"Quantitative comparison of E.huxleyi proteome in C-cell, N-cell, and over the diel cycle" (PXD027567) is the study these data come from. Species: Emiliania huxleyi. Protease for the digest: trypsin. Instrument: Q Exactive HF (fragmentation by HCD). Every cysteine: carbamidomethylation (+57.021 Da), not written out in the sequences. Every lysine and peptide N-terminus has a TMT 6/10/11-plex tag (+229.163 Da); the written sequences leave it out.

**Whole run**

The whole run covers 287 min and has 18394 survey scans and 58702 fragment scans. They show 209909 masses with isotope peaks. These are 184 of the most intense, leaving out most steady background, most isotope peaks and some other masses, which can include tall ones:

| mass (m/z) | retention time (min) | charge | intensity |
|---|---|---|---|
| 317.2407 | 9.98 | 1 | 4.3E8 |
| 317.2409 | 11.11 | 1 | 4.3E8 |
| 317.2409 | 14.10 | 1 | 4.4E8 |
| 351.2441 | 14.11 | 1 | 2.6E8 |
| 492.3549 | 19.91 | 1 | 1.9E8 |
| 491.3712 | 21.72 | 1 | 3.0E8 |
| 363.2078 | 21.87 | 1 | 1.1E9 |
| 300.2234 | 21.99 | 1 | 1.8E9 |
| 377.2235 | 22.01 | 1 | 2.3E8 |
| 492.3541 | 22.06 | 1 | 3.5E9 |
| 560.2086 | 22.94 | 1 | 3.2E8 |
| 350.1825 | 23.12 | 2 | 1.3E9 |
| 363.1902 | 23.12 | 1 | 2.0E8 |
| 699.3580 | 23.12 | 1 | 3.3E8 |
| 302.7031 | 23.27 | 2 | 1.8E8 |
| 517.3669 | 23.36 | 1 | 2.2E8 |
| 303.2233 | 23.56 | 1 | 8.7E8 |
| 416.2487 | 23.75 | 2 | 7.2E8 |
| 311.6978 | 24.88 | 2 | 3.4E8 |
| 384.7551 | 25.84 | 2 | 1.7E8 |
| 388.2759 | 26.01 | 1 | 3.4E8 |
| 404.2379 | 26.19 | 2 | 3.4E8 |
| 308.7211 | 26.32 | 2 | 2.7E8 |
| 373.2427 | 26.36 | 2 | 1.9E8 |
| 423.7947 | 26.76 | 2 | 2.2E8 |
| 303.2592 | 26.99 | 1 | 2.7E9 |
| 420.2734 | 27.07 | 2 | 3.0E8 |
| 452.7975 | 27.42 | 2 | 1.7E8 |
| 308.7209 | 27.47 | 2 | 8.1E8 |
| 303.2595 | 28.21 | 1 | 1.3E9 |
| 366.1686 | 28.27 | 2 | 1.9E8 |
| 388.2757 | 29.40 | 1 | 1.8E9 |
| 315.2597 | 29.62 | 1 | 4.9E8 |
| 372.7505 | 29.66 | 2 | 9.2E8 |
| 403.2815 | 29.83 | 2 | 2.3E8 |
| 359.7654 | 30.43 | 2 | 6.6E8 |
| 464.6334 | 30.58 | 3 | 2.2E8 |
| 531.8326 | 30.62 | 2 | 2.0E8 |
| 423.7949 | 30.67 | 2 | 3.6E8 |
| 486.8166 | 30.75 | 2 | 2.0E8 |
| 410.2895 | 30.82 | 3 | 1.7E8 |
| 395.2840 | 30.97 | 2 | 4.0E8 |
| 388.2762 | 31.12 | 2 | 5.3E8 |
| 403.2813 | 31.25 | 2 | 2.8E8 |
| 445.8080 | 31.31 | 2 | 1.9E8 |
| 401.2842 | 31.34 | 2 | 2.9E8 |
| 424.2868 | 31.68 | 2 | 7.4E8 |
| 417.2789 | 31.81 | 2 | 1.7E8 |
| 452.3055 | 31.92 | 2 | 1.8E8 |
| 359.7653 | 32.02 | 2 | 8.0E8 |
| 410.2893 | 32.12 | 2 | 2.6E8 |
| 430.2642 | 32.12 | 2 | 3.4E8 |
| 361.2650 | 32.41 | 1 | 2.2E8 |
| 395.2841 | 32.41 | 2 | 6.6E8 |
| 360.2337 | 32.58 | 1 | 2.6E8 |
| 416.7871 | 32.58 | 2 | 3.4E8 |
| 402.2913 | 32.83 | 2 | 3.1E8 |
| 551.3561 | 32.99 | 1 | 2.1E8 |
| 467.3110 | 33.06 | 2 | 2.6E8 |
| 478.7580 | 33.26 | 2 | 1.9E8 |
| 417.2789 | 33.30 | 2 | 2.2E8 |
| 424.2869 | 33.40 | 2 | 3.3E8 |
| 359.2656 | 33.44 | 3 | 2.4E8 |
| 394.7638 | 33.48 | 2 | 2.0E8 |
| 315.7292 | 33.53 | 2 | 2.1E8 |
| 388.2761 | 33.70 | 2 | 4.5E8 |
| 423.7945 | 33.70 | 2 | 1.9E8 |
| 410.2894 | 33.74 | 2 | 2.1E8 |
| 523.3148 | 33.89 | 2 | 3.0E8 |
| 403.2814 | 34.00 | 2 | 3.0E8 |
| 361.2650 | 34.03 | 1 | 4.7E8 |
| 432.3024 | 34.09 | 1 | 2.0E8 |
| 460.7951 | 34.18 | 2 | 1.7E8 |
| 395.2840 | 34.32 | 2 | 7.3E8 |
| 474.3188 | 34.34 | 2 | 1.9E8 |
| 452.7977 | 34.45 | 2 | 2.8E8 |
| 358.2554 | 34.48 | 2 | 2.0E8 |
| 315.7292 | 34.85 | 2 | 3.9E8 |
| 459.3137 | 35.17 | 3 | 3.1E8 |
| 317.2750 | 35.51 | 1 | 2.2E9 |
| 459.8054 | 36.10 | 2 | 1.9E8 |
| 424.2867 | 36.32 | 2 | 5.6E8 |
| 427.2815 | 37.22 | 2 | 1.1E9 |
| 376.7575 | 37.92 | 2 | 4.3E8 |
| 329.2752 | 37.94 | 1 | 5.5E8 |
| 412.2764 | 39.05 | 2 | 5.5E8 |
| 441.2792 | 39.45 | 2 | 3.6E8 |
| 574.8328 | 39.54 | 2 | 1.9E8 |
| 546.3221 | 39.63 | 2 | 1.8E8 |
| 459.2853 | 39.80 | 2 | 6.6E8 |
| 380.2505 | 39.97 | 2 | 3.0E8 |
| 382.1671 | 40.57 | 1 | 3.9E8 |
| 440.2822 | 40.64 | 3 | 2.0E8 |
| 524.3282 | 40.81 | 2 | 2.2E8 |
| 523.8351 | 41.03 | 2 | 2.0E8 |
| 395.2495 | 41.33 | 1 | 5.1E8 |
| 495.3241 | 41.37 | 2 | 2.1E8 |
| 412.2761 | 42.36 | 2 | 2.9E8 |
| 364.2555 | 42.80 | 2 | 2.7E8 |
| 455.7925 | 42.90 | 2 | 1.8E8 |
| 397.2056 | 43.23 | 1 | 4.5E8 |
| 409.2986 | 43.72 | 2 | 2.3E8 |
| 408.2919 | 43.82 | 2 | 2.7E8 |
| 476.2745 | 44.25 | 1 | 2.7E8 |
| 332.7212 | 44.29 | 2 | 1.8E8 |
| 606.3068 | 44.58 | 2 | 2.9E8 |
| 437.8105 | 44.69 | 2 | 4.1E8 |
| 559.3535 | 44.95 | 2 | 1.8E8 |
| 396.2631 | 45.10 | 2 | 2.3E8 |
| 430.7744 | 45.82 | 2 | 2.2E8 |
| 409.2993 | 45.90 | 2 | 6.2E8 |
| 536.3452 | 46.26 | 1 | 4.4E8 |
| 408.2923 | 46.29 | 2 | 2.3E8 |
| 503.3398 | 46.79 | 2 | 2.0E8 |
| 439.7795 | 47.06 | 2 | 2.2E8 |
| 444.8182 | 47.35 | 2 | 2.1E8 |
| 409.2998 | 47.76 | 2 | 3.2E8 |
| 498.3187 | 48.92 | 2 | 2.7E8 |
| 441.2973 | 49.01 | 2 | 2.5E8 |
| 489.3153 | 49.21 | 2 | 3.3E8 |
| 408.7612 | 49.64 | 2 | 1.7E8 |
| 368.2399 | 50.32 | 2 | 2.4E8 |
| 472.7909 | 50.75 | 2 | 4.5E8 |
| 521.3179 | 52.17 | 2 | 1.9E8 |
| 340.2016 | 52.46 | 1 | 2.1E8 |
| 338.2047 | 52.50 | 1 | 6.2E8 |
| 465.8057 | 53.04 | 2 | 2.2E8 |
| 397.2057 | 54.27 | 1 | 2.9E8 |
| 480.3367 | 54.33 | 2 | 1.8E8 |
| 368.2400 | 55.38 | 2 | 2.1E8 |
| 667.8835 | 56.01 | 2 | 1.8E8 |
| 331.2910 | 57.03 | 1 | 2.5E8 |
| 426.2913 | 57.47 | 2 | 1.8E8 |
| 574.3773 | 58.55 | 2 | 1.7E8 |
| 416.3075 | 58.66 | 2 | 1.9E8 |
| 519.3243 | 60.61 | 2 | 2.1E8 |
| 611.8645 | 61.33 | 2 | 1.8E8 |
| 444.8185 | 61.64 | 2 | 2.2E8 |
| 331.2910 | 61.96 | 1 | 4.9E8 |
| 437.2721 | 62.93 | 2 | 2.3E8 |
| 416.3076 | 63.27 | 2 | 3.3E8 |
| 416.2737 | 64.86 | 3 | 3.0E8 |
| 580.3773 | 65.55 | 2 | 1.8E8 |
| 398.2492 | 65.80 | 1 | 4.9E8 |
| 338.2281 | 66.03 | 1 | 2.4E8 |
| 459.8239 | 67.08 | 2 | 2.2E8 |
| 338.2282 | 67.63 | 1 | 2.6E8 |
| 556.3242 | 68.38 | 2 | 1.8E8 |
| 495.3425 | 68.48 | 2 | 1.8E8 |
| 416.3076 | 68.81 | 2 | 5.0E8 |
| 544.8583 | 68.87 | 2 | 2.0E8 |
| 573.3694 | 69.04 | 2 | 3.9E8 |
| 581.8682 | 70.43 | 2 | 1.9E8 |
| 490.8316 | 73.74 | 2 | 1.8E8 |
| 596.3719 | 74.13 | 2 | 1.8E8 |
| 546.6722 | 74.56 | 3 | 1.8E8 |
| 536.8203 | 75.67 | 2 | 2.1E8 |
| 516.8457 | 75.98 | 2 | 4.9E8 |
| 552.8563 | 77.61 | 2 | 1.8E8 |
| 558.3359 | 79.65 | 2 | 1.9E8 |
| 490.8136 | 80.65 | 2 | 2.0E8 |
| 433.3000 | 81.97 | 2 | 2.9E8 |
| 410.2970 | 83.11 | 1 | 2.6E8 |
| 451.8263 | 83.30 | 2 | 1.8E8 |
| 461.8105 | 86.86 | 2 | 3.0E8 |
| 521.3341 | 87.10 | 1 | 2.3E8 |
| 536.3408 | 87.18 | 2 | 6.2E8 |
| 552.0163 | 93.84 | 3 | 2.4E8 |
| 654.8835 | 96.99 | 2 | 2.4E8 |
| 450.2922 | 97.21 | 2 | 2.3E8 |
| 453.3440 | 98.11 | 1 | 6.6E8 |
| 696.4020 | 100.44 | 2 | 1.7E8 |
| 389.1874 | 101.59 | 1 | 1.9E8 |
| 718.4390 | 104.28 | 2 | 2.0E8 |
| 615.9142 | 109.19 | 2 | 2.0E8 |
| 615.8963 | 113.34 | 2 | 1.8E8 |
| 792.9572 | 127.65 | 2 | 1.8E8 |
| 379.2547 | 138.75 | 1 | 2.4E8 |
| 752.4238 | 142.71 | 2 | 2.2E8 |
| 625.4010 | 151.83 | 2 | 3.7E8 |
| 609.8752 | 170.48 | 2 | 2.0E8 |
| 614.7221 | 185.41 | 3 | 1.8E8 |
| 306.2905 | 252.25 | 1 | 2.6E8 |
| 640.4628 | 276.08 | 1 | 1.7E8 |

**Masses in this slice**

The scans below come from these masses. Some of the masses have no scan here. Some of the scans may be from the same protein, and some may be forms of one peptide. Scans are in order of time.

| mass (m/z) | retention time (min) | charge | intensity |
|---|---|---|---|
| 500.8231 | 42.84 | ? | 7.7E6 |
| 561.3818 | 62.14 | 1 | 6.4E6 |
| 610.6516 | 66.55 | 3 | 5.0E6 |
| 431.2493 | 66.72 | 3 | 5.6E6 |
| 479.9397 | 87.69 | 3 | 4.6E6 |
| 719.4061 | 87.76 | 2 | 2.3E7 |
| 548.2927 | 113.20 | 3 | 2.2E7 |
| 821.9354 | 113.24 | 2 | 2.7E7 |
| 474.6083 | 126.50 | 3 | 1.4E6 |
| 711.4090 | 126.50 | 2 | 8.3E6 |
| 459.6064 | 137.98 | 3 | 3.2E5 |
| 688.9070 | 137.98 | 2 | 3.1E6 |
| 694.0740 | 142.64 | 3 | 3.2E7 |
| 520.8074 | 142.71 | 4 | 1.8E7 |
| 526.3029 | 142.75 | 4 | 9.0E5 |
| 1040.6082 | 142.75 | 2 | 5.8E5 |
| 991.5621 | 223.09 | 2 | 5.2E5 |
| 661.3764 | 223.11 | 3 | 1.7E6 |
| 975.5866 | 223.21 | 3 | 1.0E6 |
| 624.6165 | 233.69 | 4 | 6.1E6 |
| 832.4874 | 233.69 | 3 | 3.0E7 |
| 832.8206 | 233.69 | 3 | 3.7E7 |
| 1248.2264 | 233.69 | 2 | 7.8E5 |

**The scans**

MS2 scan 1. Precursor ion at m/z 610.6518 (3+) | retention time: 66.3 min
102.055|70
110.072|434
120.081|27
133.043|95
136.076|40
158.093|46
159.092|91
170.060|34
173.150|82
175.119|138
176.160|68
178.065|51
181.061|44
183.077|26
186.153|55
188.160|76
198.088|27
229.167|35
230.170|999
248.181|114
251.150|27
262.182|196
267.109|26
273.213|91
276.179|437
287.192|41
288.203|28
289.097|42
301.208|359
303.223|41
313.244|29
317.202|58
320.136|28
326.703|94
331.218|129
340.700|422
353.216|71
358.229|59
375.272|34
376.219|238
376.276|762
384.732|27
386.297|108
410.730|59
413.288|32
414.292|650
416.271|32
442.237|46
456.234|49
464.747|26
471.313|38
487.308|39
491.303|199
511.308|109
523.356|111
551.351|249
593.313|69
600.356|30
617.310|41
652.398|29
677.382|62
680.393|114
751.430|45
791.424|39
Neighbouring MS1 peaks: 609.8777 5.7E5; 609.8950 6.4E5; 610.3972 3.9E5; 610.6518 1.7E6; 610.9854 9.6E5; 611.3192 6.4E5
Explained peaks: 376.276 y1 +K | 491.303 y2 +D | 677.382 y3 +W | 791.424 y4 +N | 301.208 b1 +A | 414.292 b2 +L | 551.351 b3 +H | 276.179 b3++ | 680.393 b4 +E | 340.700 b4++ | 751.430 b5 +A | 376.219 b5++ | 456.234 b6++ +C | 273.213 a1 | 386.297 a2 | 523.356 a3 | 652.398 a4 | 251.150 LH internal | 267.109 HE internal | 289.097 CQ internal | 102.055 imm(E) | 110.072 imm(H) | 133.043 imm(C(cam)) | 159.092 imm(W) | 230.170 whole tag
Suggested sequence: ALHEACQNWDK [0.99]

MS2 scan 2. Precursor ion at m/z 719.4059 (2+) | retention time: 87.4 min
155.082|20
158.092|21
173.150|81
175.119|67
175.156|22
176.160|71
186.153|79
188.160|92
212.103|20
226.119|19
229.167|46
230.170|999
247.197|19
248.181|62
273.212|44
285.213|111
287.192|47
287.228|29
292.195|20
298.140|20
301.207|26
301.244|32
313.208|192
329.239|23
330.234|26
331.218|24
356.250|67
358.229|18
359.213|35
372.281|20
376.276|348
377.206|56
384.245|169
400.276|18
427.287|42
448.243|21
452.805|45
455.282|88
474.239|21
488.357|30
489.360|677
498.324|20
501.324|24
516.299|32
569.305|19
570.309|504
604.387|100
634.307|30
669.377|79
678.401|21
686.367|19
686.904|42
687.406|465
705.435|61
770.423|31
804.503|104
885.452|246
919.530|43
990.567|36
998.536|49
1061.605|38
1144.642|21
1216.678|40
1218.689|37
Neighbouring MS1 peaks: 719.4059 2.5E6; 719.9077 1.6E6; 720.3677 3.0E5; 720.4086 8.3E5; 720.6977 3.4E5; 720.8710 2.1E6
Explained peaks: 376.276 y1 +K | 489.360 y2 +L | 604.387 y3 +D | 705.435 y4 +T | 804.503 y5 +V | 919.530 y6 +D | 990.567 y7 +A | 1061.605 y8 +A | 377.206 b1 +M[Oxidation] | 448.243 b2 +A | 634.307 b4 +AD | 384.245 b2-CH4SO | 455.282 b3-CH4SO | 570.309 b4-CH4SO | 669.377 b5-CH4SO | 770.423 b6-CH4SO | 885.452 b7-CH4SO | 998.536 b8-CH4SO | 687.406 p-CH4SO++ | 230.170 whole tag
Suggested sequence: M[Oxidation]AADVTDLK [0.99]

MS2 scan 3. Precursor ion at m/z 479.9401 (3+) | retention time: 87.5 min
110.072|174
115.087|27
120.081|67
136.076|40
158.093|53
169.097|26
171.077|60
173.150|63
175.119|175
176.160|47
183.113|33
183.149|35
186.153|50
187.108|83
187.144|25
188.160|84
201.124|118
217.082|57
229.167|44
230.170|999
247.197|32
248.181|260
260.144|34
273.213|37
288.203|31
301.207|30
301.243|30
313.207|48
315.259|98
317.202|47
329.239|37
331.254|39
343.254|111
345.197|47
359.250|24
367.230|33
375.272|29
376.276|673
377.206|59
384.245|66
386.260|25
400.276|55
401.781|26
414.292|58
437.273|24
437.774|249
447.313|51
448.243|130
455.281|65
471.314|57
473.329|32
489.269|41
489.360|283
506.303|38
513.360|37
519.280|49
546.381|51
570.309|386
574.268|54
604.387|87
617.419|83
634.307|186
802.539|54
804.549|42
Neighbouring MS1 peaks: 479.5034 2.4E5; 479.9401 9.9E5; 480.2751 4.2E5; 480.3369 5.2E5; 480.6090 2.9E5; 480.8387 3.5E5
The same neutral mass as scan 2, in a different charge state and at about the same time. Recurring here: that scan's b1, b2, b4, y1, y2 and y3.
Explained peaks: 376.276 y1 +K | 489.360 y2 +L | 604.387 y3 +D | 377.206 b1 +M[Oxidation] | 448.243 b2 +A | 519.280 b3 +A | 634.307 b4 +D | 359.250 y1-NH3 | 384.245 b2-CH4SO | 455.281 b3-CH4SO | 570.309 b4-CH4SO | 230.170 whole tag
Suggested sequence: M[Oxidation]AADVTDLK [0.99]

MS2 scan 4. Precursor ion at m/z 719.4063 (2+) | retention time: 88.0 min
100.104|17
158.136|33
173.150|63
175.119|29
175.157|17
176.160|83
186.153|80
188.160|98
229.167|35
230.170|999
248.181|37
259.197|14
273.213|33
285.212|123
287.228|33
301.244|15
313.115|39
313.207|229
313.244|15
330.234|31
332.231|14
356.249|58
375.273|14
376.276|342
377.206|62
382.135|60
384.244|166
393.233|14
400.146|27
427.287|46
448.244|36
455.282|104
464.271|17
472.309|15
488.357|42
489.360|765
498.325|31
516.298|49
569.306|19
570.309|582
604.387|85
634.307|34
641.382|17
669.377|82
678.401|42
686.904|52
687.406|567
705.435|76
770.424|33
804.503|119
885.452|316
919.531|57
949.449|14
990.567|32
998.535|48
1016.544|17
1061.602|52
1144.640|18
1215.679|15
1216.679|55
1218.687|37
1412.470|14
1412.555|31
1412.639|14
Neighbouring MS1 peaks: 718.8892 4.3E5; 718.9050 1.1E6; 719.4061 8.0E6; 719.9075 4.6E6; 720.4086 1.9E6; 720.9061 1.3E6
The same neutral mass as scan 3, in a different charge state and at about the same time. Recurring here: scan 3's b1, b2, b4, y1, y2 and y3.
Explained peaks: 376.276 y1 +K | 489.360 y2 +L | 604.387 y3 +D | 705.435 y4 +T | 804.503 y5 +V | 919.531 y6 +D | 990.567 y7 +A | 1061.602 y8 +A | 377.206 b1 +M[Oxidation] | 448.244 b2 +A | 634.307 b4 +AD | 949.449 b7 +VTD | 384.244 b2-CH4SO | 455.282 b3-CH4SO | 570.309 b4-CH4SO | 669.377 b5-CH4SO | 770.424 b6-CH4SO | 885.452 b7-CH4SO | 998.535 b8-CH4SO | 687.406 p-CH4SO++ | 230.170 whole tag
Suggested sequence: M[Oxidation]AADVTDLK [0.99]

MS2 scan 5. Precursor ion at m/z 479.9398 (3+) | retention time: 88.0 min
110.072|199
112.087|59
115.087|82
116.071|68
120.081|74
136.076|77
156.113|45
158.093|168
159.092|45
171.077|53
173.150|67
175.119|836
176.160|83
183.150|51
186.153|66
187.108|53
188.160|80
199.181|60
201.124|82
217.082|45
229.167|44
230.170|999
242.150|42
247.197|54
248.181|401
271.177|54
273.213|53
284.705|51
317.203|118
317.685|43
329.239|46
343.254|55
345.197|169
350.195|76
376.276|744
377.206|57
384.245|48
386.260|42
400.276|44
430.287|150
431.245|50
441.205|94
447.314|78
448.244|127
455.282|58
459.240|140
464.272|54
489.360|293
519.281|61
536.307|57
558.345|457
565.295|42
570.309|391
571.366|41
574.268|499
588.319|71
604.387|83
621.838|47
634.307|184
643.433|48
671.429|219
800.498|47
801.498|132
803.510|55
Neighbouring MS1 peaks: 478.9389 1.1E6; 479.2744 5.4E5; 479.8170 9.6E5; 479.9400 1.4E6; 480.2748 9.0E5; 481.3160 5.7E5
The same neutral mass as scan 2, at another charge. Recurring here: that scan's b1, b2, b4, y1, y2 and y3.
Explained peaks: 376.276 y1 +K | 489.360 y2 +L | 604.387 y3 +D | 377.206 b1 +M[Oxidation] | 448.244 b2 +A | 519.281 b3 +A | 634.307 b4 +D | 384.245 b2-CH4SO | 455.282 b3-CH4SO | 570.309 b4-CH4SO | 230.170 whole tag
Suggested sequence: M[Oxidation]AADVTDLK [0.99]

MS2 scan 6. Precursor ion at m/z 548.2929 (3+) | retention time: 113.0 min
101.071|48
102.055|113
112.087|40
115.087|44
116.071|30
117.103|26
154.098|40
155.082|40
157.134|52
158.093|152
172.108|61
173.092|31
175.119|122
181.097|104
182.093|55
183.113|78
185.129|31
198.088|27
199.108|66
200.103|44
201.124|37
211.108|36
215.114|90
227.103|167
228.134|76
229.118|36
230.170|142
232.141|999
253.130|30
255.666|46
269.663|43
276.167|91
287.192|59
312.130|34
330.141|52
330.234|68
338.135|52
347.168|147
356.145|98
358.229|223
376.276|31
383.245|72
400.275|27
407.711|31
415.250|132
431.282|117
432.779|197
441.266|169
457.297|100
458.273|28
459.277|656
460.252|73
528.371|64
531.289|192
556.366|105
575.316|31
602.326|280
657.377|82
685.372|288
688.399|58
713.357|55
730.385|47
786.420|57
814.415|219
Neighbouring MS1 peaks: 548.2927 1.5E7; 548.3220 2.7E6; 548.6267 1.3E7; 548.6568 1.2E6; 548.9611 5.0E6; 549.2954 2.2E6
Explained peaks: 175.119 y1 +R | 232.141 y2 +G | 347.168 y3 +D | 460.252 y4 +I | 531.289 y5 +A | 602.326 y6 +A | 730.385 y7 +Q | 287.192 b1 +G | 358.229 b2 +A | 459.277 b3 +T | 685.372 b5 +PE | 814.415 b6 +E | 158.093 y1-NH3 | 215.114 y2-NH3 | 330.141 y3-NH3 | 713.357 y7-NH3 | 441.266 b3-H2O | 330.234 a2 | 431.282 a3 | 657.377 a5 | 786.420 a6 | 155.082 AT-H2O internal | 157.134 AI-CO internal | 172.108 QA-CO internal | 173.092 AT internal | 181.097 TP-H2O internal | 185.129 AI internal | 199.108 TP internal | 200.103 QA internal | 201.124 EV-CO internal | 211.108 EV-H2O internal | 227.103 PE internal | 228.134 VQ internal | 229.118 EV internal | 338.135 PEE-H2O internal | 356.145 PEE internal | 101.071 imm(Q) | 102.055 imm(E) | 112.087 imm(R-NH3) | 230.170 whole tag
Suggested sequence: GATPEEVQAAIDGR [0.99]

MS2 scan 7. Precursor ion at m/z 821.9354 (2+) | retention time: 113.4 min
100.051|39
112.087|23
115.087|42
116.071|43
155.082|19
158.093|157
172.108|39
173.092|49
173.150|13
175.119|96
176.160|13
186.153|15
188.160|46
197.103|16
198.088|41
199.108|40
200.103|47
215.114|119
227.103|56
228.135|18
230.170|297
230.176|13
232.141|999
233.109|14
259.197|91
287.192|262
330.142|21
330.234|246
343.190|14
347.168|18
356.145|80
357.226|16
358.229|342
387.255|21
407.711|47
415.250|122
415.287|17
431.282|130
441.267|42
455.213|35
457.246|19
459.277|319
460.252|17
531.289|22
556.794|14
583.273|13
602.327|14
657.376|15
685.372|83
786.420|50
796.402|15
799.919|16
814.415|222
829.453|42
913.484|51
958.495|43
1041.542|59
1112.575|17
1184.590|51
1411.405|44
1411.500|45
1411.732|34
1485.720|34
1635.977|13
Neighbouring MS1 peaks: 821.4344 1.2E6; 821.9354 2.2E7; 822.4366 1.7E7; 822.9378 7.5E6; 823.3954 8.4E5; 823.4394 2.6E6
Same neutral mass as scan 6, at another charge and at about the same time. Shared peaks include scan 6's b5, b6, y1, y2, y3, y4, y5 and y6.
Explained peaks: 175.119 y1 +R | 232.141 y2 +G | 347.168 y3 +D | 460.252 y4 +I | 531.289 y5 +A | 602.327 y6 +A | 829.453 y8 +VQ | 958.495 y9 +E | 1184.590 y11 +PE | 287.192 b1 +G | 358.229 b2 +A | 459.277 b3 +T | 685.372 b5 +PE | 814.415 b6 +E | 913.484 b7 +V | 1041.542 b8 +Q | 1112.575 b9 +A | 1411.732 b12 +AID | 158.093 y1-NH3 | 215.114 y2-NH3 | 330.142 y3-NH3 | 441.267 b3-H2O | 796.402 b6-H2O | 259.197 a1 | 330.234 a2 | 431.282 a3 | 657.376 a5 | 786.420 a6 | 155.082 AT-H2O internal | 172.108 QA-CO internal | 173.092 AT internal | 199.108 TP internal | 200.103 QA internal | 227.103 PE internal | 228.135 VQ internal | 356.145 PEE internal | 455.213 PEEV internal | 583.273 PEEVQ internal | 112.087 imm(R-NH3) | 230.170 whole tag
Suggested sequence: GATPEEVQAAIDGR [0.99]

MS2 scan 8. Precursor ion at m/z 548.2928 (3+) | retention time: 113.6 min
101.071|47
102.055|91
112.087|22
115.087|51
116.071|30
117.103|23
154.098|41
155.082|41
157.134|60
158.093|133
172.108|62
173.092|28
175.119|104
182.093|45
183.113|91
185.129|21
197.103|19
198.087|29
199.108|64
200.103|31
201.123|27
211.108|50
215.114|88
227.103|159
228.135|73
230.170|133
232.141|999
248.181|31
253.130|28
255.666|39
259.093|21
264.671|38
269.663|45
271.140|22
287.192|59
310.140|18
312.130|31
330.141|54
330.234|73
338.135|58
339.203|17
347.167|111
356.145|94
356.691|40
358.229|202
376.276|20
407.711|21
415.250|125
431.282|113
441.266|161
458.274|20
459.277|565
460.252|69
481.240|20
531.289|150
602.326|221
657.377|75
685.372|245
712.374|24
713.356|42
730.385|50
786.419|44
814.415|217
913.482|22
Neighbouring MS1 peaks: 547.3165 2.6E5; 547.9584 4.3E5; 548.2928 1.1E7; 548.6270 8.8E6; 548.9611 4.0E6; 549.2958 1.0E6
Same precursor as scan 6. Recurring here: scan 6's b6, y1, y2, y3, y4, y5, y6 and y7.
Explained peaks: 175.119 y1 +R | 232.141 y2 +G | 347.167 y3 +D | 460.252 y4 +I | 531.289 y5 +A | 602.326 y6 +A | 730.385 y7 +Q | 287.192 b1 +G | 358.229 b2 +A | 459.277 b3 +T | 685.372 b5 +PE | 814.415 b6 +E | 913.482 b7 +V | 158.093 y1-NH3 | 215.114 y2-NH3 | 330.141 y3-NH3 | 712.374 y7-H2O | 713.356 y7-NH3 | 356.691 y7-H2O++ | 441.266 b3-H2O | 330.234 a2 | 431.282 a3 | 657.377 a5 | 786.419 a6 | 155.082 AT-H2O internal | 157.134 AI-CO internal | 172.108 QA-CO internal | 173.092 AT internal | 185.129 AI internal | 199.108 TP internal | 200.103 QA internal | 227.103 PE internal | 228.135 VQ internal | 259.093 EE internal | 271.140 QAA internal | 338.135 PEE-H2O internal | 356.145 PEE internal | 101.071 imm(Q) | 102.055 imm(E) | 112.087 imm(R-NH3) | 230.170 whole tag
Suggested sequence: GATPEEVQAAIDGR [0.99]

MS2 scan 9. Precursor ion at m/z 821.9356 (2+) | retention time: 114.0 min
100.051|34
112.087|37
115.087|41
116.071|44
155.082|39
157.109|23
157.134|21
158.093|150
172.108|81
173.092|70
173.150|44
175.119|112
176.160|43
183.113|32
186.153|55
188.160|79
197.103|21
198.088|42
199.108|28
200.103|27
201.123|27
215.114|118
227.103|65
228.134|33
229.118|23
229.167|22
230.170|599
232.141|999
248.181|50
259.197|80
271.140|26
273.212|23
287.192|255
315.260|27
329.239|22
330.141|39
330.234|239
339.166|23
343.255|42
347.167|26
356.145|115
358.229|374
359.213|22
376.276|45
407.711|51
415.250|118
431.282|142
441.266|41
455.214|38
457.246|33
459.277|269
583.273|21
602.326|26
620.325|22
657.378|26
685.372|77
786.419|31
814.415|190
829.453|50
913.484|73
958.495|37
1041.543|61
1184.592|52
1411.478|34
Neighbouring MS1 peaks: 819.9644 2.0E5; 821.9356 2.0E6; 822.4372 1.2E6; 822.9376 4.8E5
Same neutral mass as scan 8, at another charge and at about the same time. Shared peaks include scan 8's b3, b5, b6, b7, y1, y2, y3 and y6.
Explained peaks: 175.119 y1 +R | 232.141 y2 +G | 347.167 y3 +D | 602.326 y6 +AAI | 829.453 y8 +VQ | 958.495 y9 +E | 1184.592 y11 +PE | 287.192 b1 +G | 358.229 b2 +A | 459.277 b3 +T | 685.372 b5 +PE | 814.415 b6 +E | 913.484 b7 +V | 1041.543 b8 +Q | 157.109 y1-H2O | 158.093 y1-NH3 | 215.114 y2-NH3 | 330.141 y3-NH3 | 441.266 b3-H2O | 259.197 a1 | 330.234 a2 | 431.282 a3 | 657.378 a5 | 786.419 a6 | 155.082 AT-H2O internal | 172.108 QA-CO internal | 173.092 AT internal | 199.108 TP internal | 200.103 QA internal | 201.123 EV-CO internal | 227.103 PE internal | 228.134 VQ internal | 229.118 EV internal | 271.140 QAA internal | 356.145 PEE internal | 455.214 PEEV internal | 583.273 PEEVQ internal | 112.087 imm(R-NH3) | 230.170 whole tag
Suggested sequence: GATPEEVQAAIDGR [0.99]

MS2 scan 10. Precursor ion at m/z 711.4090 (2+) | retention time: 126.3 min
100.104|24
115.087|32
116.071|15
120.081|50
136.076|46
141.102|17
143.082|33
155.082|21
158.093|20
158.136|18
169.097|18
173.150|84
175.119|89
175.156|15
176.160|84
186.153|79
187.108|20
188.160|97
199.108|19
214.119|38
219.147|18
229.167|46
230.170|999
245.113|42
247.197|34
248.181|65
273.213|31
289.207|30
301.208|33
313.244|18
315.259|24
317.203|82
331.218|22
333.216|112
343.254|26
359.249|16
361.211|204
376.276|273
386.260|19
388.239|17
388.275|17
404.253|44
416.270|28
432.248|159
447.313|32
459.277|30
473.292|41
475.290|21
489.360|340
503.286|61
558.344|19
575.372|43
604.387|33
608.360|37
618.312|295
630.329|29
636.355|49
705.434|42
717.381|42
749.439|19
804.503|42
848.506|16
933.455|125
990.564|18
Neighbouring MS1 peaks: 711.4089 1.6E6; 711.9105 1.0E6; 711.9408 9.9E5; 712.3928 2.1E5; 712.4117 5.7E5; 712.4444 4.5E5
Compared with scan 2, this peptide measures about 15.99 Da lighter. Recurring here: scan 2's y1, y2, y3, y4, y5 and y7. Shifted by that mass: scan 2's b1 to 361.211, b2 to 432.248, b4 to 618.312.
Explained peaks: 376.276 y1 +K | 489.360 y2 +L | 604.387 y3 +D | 705.434 y4 +T | 804.503 y5 +V | 990.564 y7 +AD | 361.211 b1 +M | 432.248 b2 +A | 503.286 b3 +A | 618.312 b4 +D | 717.381 b5 +V | 933.455 b7 +TD | 359.249 y1-NH3 | 333.216 a1 | 404.253 a2 | 475.290 a3 | 115.087 AA-CO internal | 143.082 AA internal | 230.170 whole tag
Suggested sequence: MAADVTDLK [0.99]

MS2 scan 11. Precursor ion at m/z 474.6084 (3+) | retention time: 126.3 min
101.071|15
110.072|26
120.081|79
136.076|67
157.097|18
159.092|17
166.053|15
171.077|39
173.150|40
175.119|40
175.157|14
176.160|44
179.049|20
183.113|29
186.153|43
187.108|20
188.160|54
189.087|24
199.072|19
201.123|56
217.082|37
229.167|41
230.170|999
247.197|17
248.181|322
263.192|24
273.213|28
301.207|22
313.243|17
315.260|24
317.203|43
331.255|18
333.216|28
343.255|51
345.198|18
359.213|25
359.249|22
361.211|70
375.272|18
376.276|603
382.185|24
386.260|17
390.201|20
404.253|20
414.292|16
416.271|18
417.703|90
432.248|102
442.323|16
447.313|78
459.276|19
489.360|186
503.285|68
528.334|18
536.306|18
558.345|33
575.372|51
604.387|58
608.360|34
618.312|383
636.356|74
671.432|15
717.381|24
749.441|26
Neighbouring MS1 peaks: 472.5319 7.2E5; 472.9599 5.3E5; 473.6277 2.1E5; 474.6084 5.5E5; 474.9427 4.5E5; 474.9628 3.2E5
The same neutral mass as scan 10, in a different charge state and at about the same time. The peaks in common include scan 10's b1, b2, b3, b4, b5, y1, y2 and y3.
Explained peaks: 376.276 y1 +K | 489.360 y2 +L | 604.387 y3 +D | 361.211 b1 +M | 432.248 b2 +A | 503.285 b3 +A | 618.312 b4 +D | 717.381 b5 +V | 359.249 y1-NH3 | 333.216 a1 | 404.253 a2 | 230.170 whole tag
Suggested sequence: MAADVTDLK [0.99]

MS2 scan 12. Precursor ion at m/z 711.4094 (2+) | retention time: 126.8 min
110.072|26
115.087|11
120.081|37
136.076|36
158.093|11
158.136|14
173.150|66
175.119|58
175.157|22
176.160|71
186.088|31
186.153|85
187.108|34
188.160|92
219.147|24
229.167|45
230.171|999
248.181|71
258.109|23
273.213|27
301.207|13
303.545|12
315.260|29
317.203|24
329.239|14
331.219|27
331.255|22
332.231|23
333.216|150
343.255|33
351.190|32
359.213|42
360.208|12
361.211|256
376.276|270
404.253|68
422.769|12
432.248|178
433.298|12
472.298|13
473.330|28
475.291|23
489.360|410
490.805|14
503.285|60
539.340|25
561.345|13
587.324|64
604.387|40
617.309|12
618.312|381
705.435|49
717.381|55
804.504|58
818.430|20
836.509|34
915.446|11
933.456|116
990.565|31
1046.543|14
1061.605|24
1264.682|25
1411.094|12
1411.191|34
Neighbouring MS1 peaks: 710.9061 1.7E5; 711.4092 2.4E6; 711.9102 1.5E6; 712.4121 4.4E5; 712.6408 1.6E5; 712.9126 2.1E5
The same precursor as scan 10. Shared peaks include that scan's b5, b7, y1, y2, y3, y4, y5 and y7.
Explained peaks: 376.276 y1 +K | 489.360 y2 +L | 604.387 y3 +D | 705.435 y4 +T | 804.504 y5 +V | 990.565 y7 +AD | 1061.605 y8 +A | 361.211 b1 +M | 432.248 b2 +A | 503.285 b3 +A | 618.312 b4 +D | 717.381 b5 +V | 818.430 b6 +T | 933.456 b7 +D | 1046.543 b8 +L | 915.446 b7-H2O | 333.216 a1 | 404.253 a2 | 475.291 a3 | 258.109 AAD internal | 230.171 whole tag
Suggested sequence: MAADVTDLK [0.99]

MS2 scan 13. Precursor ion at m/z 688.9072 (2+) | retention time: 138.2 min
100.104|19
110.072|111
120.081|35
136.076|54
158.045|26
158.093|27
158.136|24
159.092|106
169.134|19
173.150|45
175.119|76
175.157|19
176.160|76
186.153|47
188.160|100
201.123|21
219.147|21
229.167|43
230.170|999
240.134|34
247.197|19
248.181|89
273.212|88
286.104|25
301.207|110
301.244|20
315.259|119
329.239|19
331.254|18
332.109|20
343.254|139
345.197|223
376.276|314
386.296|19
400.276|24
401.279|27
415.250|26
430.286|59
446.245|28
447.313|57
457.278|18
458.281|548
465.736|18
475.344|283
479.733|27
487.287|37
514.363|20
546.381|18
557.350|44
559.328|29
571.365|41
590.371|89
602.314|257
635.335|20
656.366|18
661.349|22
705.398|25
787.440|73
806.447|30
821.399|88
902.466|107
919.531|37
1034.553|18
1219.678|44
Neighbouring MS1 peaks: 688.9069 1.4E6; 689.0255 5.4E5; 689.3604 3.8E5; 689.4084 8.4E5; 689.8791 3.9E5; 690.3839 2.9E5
Explained peaks: 376.276 y1 +K | 475.344 y2 +V | 590.371 y3 +D | 705.398 y4 +D | 806.447 y5 +T | 919.531 y6 +I | 1034.553 y7 +D | 343.254 b1 +L | 458.281 b2 +D | 571.365 b3 +I | 787.440 b5 +TD | 902.466 b6 +D | 315.259 a1 | 430.286 a2 | 332.109 TDD internal | 230.170 whole tag
Suggested sequence: LDITDDVK [0.99]

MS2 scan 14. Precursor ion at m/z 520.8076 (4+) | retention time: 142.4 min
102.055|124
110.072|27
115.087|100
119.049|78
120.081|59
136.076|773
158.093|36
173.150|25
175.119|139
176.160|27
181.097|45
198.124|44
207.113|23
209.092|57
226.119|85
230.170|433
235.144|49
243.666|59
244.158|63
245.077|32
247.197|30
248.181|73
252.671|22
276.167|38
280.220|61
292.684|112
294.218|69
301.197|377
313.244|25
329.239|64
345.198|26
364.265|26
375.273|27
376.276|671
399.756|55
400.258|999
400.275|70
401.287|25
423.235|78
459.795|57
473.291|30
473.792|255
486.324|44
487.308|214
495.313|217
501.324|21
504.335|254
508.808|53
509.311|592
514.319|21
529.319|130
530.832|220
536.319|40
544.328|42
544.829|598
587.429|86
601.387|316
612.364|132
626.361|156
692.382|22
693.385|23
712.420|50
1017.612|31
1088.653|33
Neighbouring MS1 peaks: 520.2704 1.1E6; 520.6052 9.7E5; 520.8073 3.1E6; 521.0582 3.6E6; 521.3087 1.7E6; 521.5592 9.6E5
Explained peaks: 376.276 y1 +K | 504.335 y2 +Q | 252.671 y2++ | 601.387 y3 +P | 301.197 y3++ | 587.429 b1 +K | 294.218 b1++ | 400.258 b3++ +PD | 473.792 b4++ +F | 1017.612 b5 +A | 509.311 b5++ | 1088.653 b6 +A | 544.829 b6++ | 626.361 b7++ +Y | 486.324 y2-H2O | 487.308 y2-NH3 | 244.158 y2-NH3++ | 292.684 y3-NH3++ | 712.420 y4-H2O | 536.319 b6-NH3++ | 198.124 PQ-CO internal | 226.119 PQ internal | 102.055 imm(E) | 120.081 imm(F) | 136.076 imm(Y) | 230.170 whole tag
Suggested sequence: KPDFAAYVEPQK [0.99]

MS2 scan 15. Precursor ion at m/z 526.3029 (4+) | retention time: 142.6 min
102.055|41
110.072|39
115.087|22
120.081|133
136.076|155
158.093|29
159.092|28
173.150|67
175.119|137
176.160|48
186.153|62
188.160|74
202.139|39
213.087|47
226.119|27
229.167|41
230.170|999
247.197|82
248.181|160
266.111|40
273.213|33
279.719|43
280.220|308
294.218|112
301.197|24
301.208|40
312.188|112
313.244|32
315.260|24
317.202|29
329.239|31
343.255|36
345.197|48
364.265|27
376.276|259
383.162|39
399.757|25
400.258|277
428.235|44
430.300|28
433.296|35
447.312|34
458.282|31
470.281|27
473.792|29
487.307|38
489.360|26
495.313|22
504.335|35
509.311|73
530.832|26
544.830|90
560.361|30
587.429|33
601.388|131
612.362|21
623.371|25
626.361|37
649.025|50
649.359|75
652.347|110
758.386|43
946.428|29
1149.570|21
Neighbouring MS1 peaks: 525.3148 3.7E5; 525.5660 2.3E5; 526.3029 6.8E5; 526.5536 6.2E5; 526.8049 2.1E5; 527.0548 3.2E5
Compared with scan 14, this peptide measures about 21.98 Da heavier. The peaks in common include that scan's b4++, b5++, b6++, b7++, y1, y2, y3 and y3++.
Explained peaks: 376.276 y1 +K | 504.335 y2 +Q | 601.388 y3 +P | 301.197 y3++ | 652.347 y9++ | 758.386 y11++ +PD | 587.429 b1 +K | 294.218 b1++ | 400.258 b3++ +PD | 473.792 b4++ +F | 509.311 b5++ +A | 544.830 b6++ +A | 626.361 b7++ +Y | 487.307 y2-NH3 | 120.081 imm(F) | 136.076 imm(Y) | 230.170 whole tag
Suggested sequence: KPDFAAYVEPQK + a sodium ion in place of a proton (+21.982 Da) (site open) [0.90]

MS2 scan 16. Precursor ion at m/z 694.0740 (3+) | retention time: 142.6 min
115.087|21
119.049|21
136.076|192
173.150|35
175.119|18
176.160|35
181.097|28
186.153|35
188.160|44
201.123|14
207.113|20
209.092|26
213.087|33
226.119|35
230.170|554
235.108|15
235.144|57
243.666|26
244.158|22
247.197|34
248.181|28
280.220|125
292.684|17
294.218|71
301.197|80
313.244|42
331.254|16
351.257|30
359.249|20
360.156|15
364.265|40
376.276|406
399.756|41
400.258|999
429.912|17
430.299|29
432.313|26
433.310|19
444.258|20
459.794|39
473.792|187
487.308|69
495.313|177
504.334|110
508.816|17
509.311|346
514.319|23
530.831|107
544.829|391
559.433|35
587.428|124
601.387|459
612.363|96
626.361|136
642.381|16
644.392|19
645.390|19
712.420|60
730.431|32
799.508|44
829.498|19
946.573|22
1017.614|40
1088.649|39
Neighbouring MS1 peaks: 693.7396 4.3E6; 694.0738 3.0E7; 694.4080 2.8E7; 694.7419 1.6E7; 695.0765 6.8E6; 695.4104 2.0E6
Same neutral mass as scan 14, at another charge and at about the same time. Shared peaks include that scan's b5++, b6, b6++, b7++, y1, y2, y3 and y3++.
Explained peaks: 376.276 y1 +K | 504.334 y2 +Q | 601.387 y3 +P | 301.197 y3++ | 730.431 y4 +E | 829.498 y5 +V | 587.428 b1 +K | 294.218 b1++ | 799.508 b3 +PD | 400.258 b3++ | 946.573 b4 +F | 473.792 b4++ | 1017.614 b5 +A | 509.311 b5++ | 1088.649 b6 +A | 544.829 b6++ | 626.361 b7++ +Y | 359.249 y1-NH3 | 487.308 y2-NH3 | 244.158 y2-NH3++ | 292.684 y3-NH3++ | 712.420 y4-H2O | 559.433 a1 | 207.113 AY-CO internal | 213.087 PD internal | 226.119 PQ internal | 235.108 AY internal | 360.156 PDF internal | 136.076 imm(Y) | 230.170 whole tag
Suggested sequence: KPDFAAYVEPQK [0.99]

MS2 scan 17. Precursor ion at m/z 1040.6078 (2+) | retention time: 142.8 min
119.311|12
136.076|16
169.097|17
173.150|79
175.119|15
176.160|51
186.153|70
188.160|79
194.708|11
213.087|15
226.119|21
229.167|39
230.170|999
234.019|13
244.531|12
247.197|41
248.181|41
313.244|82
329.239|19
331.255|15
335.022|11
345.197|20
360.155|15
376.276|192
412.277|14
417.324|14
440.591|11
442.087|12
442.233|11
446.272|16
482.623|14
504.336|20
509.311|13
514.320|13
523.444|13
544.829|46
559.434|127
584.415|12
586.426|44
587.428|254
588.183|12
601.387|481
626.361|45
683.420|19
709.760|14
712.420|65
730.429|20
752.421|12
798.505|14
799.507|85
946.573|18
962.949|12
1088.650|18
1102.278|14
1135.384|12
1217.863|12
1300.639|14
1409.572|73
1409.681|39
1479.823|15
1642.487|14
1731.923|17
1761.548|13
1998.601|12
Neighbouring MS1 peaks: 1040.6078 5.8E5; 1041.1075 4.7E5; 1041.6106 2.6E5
Same neutral mass as scan 14, at another charge and at about the same time. The peaks in common include scan 14's b1, b6, b6++, b7++, y1, y2 and y3.
Explained peaks: 376.276 y1 +K | 504.336 y2 +Q | 601.387 y3 +P | 730.429 y4 +E | 587.428 b1 +K | 799.507 b3 +PD | 946.573 b4 +F | 1088.650 b6 +AA | 544.829 b6++ | 626.361 b7++ +Y | 1479.823 b9 +VE | 712.420 y4-H2O | 559.434 a1 | 360.155 PDF internal | 136.076 imm(Y) | 230.170 whole tag
Suggested sequence: KPDFAAYVEPQK [0.99]

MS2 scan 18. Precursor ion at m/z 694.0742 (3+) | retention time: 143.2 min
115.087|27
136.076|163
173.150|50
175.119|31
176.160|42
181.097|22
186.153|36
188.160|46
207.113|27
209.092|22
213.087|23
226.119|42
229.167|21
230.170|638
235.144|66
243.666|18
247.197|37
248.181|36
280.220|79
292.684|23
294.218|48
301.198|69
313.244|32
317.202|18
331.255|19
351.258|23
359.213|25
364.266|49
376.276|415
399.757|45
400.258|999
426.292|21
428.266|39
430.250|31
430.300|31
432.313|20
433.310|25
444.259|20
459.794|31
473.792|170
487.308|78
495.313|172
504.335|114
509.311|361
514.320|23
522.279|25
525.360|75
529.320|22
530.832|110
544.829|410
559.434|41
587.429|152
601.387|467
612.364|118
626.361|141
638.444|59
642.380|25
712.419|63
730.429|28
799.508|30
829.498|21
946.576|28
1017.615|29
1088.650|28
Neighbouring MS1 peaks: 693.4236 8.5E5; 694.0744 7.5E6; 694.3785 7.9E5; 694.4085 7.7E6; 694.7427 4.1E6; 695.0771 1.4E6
Same neutral mass as scan 17, in a different charge state and at about the same time. Shared peaks include that scan's b4, b6, b6++, b7++, y1, y2, y3 and y4.
Explained peaks: 376.276 y1 +K | 504.335 y2 +Q | 601.387 y3 +P | 301.198 y3++ | 730.429 y4 +E | 829.498 y5 +V | 587.429 b1 +K | 294.218 b1++ | 799.508 b3 +PD | 400.258 b3++ | 946.576 b4 +F | 473.792 b4++ | 1017.615 b5 +A | 509.311 b5++ | 1088.650 b6 +A | 544.829 b6++ | 626.361 b7++ +Y | 487.308 y2-NH3 | 292.684 y3-NH3++ | 712.419 y4-H2O | 559.434 a1 | 213.087 PD internal | 226.119 PQ internal | 136.076 imm(Y) | 230.170 whole tag
Suggested sequence: KPDFAAYVEPQK [0.99]

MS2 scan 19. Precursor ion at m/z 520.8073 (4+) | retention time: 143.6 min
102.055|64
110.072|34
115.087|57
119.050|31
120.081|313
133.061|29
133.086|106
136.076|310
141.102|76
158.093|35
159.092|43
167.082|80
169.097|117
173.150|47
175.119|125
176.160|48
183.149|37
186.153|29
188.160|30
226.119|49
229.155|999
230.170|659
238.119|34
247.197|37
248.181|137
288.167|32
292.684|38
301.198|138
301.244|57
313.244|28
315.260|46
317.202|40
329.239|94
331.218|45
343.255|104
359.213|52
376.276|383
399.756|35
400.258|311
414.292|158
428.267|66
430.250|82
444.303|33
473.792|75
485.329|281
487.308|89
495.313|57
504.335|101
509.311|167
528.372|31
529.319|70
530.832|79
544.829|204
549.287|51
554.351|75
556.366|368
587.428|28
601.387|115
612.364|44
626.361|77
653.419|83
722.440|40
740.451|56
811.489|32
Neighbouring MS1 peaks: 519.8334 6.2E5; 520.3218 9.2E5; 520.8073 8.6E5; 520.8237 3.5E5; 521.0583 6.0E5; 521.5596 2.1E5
Same neutral mass as scan 16, at another charge. Shared peaks include that scan's b4++, b5++, b6++, b7++, y1, y2, y3 and y3++.
Explained peaks: 376.276 y1 +K | 504.335 y2 +Q | 601.387 y3 +P | 301.198 y3++ | 587.428 b1 +K | 400.258 b3++ +PD | 473.792 b4++ +F | 509.311 b5++ +A | 544.829 b6++ +A | 626.361 b7++ +Y | 487.308 y2-NH3 | 292.684 y3-NH3++ | 811.489 y5-H2O | 102.055 imm(E) | 120.081 imm(F) | 136.076 imm(Y) | 230.170 whole tag
Suggested sequence: KPDFAAYVEPQK [0.99]

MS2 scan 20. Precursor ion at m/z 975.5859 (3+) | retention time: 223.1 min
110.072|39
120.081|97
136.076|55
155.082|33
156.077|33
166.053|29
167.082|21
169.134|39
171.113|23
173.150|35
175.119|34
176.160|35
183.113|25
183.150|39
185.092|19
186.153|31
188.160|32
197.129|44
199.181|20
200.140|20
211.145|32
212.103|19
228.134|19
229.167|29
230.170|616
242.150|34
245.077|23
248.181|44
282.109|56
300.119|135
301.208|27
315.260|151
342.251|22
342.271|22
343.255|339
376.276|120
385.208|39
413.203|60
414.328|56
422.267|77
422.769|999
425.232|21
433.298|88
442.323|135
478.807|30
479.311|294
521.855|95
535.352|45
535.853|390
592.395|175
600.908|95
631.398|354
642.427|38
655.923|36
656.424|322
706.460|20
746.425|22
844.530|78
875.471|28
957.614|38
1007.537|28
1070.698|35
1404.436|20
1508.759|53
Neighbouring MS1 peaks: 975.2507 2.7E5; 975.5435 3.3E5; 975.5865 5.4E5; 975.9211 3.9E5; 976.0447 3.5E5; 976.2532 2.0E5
Explained peaks: 376.276 y1 +K | 433.298 y2 +G | 631.398 y4 +PT | 746.425 y5 +D | 875.471 y6 +E | 301.208 b1 +A | 844.530 b4 +KAD | 422.769 b4++ | 957.614 b5 +I | 479.311 b5++ | 1070.698 b6 +I | 535.853 b6++ | 592.395 b7++ +I | 656.424 b8++ +Q | 167.082 PS-H2O internal | 183.150 LP-CO internal | 185.092 PS internal | 200.140 QV-CO internal | 211.145 LP internal | 228.134 QV internal | 242.150 IQ internal | 245.077 ED internal | 282.109 PSD-H2O internal | 300.119 PSD internal | 413.203 LPSD internal | 230.170 whole tag
Suggested sequence: AKADIIIQVLPSDLIEDPTGK selected as M+1 [0.99]

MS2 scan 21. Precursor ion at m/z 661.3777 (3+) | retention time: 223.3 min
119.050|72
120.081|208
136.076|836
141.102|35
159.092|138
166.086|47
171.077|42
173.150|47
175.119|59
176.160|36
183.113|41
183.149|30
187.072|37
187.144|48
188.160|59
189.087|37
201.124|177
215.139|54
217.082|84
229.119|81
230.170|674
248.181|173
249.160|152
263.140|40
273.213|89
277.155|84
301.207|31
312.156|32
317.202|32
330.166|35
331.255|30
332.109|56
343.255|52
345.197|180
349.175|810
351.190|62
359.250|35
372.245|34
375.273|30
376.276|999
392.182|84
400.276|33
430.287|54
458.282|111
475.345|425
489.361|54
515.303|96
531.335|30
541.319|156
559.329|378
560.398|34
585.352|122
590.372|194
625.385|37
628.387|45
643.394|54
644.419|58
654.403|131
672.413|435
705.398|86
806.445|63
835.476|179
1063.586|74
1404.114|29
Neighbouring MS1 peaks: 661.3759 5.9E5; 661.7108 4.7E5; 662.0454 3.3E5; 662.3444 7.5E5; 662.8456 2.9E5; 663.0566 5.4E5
Relative to scan 13, the neutral mass is about 605.31 Da heavier. The peaks in common include scan 13's y1, y2, y3, y4 and y5. Moved by the same mass: that scan's b2 to 1063.586 (b7 here).
Explained peaks: 376.276 y1 +K | 475.345 y2 +V | 590.372 y3 +D | 705.398 y4 +D | 806.445 y5 +T | 345.197 b1 +D | 458.282 b2 +L | 559.329 b3 +T | 672.413 b4 +I | 835.476 b5 +Y | 1063.586 b7 +LD | 359.250 y1-NH3 | 541.319 b3-H2O | 654.403 b4-H2O | 317.202 a1 | 430.287 a2 | 531.335 a3 | 644.419 a4 | 187.144 LT-CO internal | 189.087 TD-CO internal | 201.124 LD-CO internal | 215.139 LT internal | 217.082 TD internal | 229.119 LD internal | 249.160 IY-CO internal | 277.155 IY internal | 312.156 DIT-H2O internal | 330.166 DIT internal | 332.109 TDD internal | 392.182 YLD internal | 136.076 imm(Y) | 230.170 whole tag
Suggested sequence: DLTIYLDITDDVK [0.99]

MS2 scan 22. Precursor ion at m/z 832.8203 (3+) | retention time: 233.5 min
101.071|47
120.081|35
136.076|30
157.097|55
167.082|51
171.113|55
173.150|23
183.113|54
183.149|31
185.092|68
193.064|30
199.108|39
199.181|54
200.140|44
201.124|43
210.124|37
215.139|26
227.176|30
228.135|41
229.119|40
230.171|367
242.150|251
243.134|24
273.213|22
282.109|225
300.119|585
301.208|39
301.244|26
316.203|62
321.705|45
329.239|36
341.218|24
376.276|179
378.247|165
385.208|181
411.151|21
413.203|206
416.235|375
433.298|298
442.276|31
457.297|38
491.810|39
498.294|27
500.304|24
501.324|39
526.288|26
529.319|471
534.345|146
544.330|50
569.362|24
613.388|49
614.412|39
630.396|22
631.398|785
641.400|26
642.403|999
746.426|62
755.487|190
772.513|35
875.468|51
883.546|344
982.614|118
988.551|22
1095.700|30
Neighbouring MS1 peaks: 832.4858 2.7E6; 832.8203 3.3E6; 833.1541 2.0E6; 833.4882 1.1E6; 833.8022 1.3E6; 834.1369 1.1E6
Explained peaks: 376.276 y1 +K | 433.298 y2 +G | 534.345 y3 +T | 631.398 y4 +P | 316.203 y4++ | 746.426 y5 +D | 875.468 y6 +E | 988.551 y7 +I | 301.208 b1 +A | 416.235 b2 +D | 529.319 b3 +I | 642.403 b4 +I | 755.487 b5 +I | 883.546 b6 +Q | 982.614 b7 +V | 1095.700 b8 +L | 613.388 y4-H2O | 273.213 a1 | 501.324 a3 | 614.412 a4 | 157.097 PS-CO internal | 167.082 PS-H2O internal | 171.113 PT-CO internal | 185.092 PS internal | 199.108 PT internal | 199.181 II-CO internal | 200.140 QV-CO internal | 201.124 DI-CO internal | 215.139 IE-CO internal | 227.176 II internal | 228.135 QV internal | 229.119 DI internal | 242.150 IQ internal | 243.134 IE internal | 282.109 PSD-H2O internal | 300.119 PSD internal | 341.218 IQV internal | 413.203 LPSD internal | 526.288 PSDLI internal | 101.071 imm(Q) | 230.171 whole tag
Suggested sequence: ADIIIQVLPSDLIEDPTGK selected as M+1 [0.99]

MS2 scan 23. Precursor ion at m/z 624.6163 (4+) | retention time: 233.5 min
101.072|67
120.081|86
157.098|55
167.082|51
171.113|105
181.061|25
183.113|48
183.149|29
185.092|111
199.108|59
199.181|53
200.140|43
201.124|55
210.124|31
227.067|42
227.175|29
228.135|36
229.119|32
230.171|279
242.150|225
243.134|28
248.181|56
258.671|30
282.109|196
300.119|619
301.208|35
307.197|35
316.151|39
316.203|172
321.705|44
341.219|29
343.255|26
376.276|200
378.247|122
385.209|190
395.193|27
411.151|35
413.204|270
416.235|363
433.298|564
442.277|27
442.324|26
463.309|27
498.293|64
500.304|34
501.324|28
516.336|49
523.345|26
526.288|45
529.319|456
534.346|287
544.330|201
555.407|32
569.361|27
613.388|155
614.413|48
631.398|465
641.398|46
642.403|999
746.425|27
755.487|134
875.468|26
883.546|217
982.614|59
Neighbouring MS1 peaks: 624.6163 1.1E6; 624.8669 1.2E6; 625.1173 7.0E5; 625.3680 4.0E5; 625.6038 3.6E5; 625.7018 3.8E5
Explained peaks: 376.276 y1 +K | 433.298 y2 +G | 534.346 y3 +T | 631.398 y4 +P | 316.203 y4++ | 746.425 y5 +D | 875.468 y6 +E | 301.208 b1 +A | 416.235 b2 +D | 529.319 b3 +I | 642.403 b4 +I | 755.487 b5 +I | 883.546 b6 +Q | 982.614 b7 +V | 516.336 y3-H2O | 258.671 y3-H2O++ | 613.388 y4-H2O | 307.197 y4-H2O++ | 501.324 a3 | 614.413 a4 | 157.098 PS-CO internal | 167.082 PS-H2O internal | 171.113 PT-CO internal | 185.092 PS internal | 199.108 PT internal | 199.181 II-CO internal | 200.140 QV-CO internal | 201.124 DI-CO internal | 227.175 II internal | 228.135 QV internal | 229.119 DI internal | 242.150 IQ internal | 243.134 IE internal | 282.109 PSD-H2O internal | 300.119 PSD internal | 316.151 SDL internal | 341.219 IQV internal | 413.204 LPSD internal | 526.288 PSDLI internal | 101.072 imm(Q) | 230.171 whole tag
Suggested sequence: ADIIIQVLPSDLIEDPTGK [0.99]

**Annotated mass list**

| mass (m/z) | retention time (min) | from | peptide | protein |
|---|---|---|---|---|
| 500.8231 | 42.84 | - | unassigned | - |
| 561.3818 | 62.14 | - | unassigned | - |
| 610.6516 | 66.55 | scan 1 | ALHEACQNWDK | Phosphoribulokinase, chloroplastic (R1E1E6) |
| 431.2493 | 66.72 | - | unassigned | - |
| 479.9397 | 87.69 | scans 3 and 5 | M[Oxidation]AADVTDLK | Phosphoribulokinase, chloroplastic (R1E1E6) |
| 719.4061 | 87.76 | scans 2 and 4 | M[Oxidation]AADVTDLK | Phosphoribulokinase, chloroplastic (R1E1E6) |
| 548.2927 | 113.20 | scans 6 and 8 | GATPEEVQAAIDGR | Phosphoribulokinase, chloroplastic (R1E1E6) |
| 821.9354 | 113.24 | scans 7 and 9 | GATPEEVQAAIDGR | Phosphoribulokinase, chloroplastic (R1E1E6) |
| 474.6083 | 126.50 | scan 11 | MAADVTDLK | Phosphoribulokinase, chloroplastic (R1E1E6) |
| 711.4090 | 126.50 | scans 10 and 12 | MAADVTDLK | Phosphoribulokinase, chloroplastic (R1E1E6) |
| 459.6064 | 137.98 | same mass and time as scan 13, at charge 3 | LDITDDVK | Phosphoribulokinase, chloroplastic (R1E1E6) |
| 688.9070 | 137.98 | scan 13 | LDITDDVK | Phosphoribulokinase, chloroplastic (R1E1E6) |
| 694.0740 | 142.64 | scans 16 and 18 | KPDFAAYVEPQK | Phosphoribulokinase, chloroplastic (R1E1E6) |
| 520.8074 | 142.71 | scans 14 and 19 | KPDFAAYVEPQK | Phosphoribulokinase, chloroplastic (R1E1E6) |
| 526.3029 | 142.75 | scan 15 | KPDFAAYVEPQK and a sodium ion in place of a proton (+21.982 Da), position not fixed by the fragments | Phosphoribulokinase, chloroplastic (R1E1E6) |
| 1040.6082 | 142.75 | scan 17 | KPDFAAYVEPQK | Phosphoribulokinase, chloroplastic (R1E1E6) |
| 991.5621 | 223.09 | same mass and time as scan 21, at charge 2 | DLTIYLDITDDVK | Phosphoribulokinase, chloroplastic (R1E1E6) |
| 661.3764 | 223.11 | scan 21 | DLTIYLDITDDVK | Phosphoribulokinase, chloroplastic (R1E1E6) |
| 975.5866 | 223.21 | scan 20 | AKADIIIQVLPSDLIEDPTGK selected as M+1 | Phosphoribulokinase, chloroplastic (R1E1E6) |
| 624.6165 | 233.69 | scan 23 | ADIIIQVLPSDLIEDPTGK | Phosphoribulokinase, chloroplastic (R1E1E6) |
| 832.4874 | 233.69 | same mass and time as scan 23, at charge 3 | ADIIIQVLPSDLIEDPTGK | Phosphoribulokinase, chloroplastic (R1E1E6) |
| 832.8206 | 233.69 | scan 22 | ADIIIQVLPSDLIEDPTGK selected as M+1 | Phosphoribulokinase, chloroplastic (R1E1E6) |
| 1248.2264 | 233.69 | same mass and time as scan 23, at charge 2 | ADIIIQVLPSDLIEDPTGK | Phosphoribulokinase, chloroplastic (R1E1E6) |

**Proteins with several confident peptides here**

- Scans 1, 2, 3, 4, 5, 6, 7, 8, 9, 10, 11, 12, 13, 14, 15, 16, 17, 18, 19, 20, 21, 22 and 23: 8 peptides of Phosphoribulokinase, chloroplastic (EMIHUDRAFT_432636, R1E1E6). These scans cover residues 109-128, 175-187 and 200-246 of its 373 residues.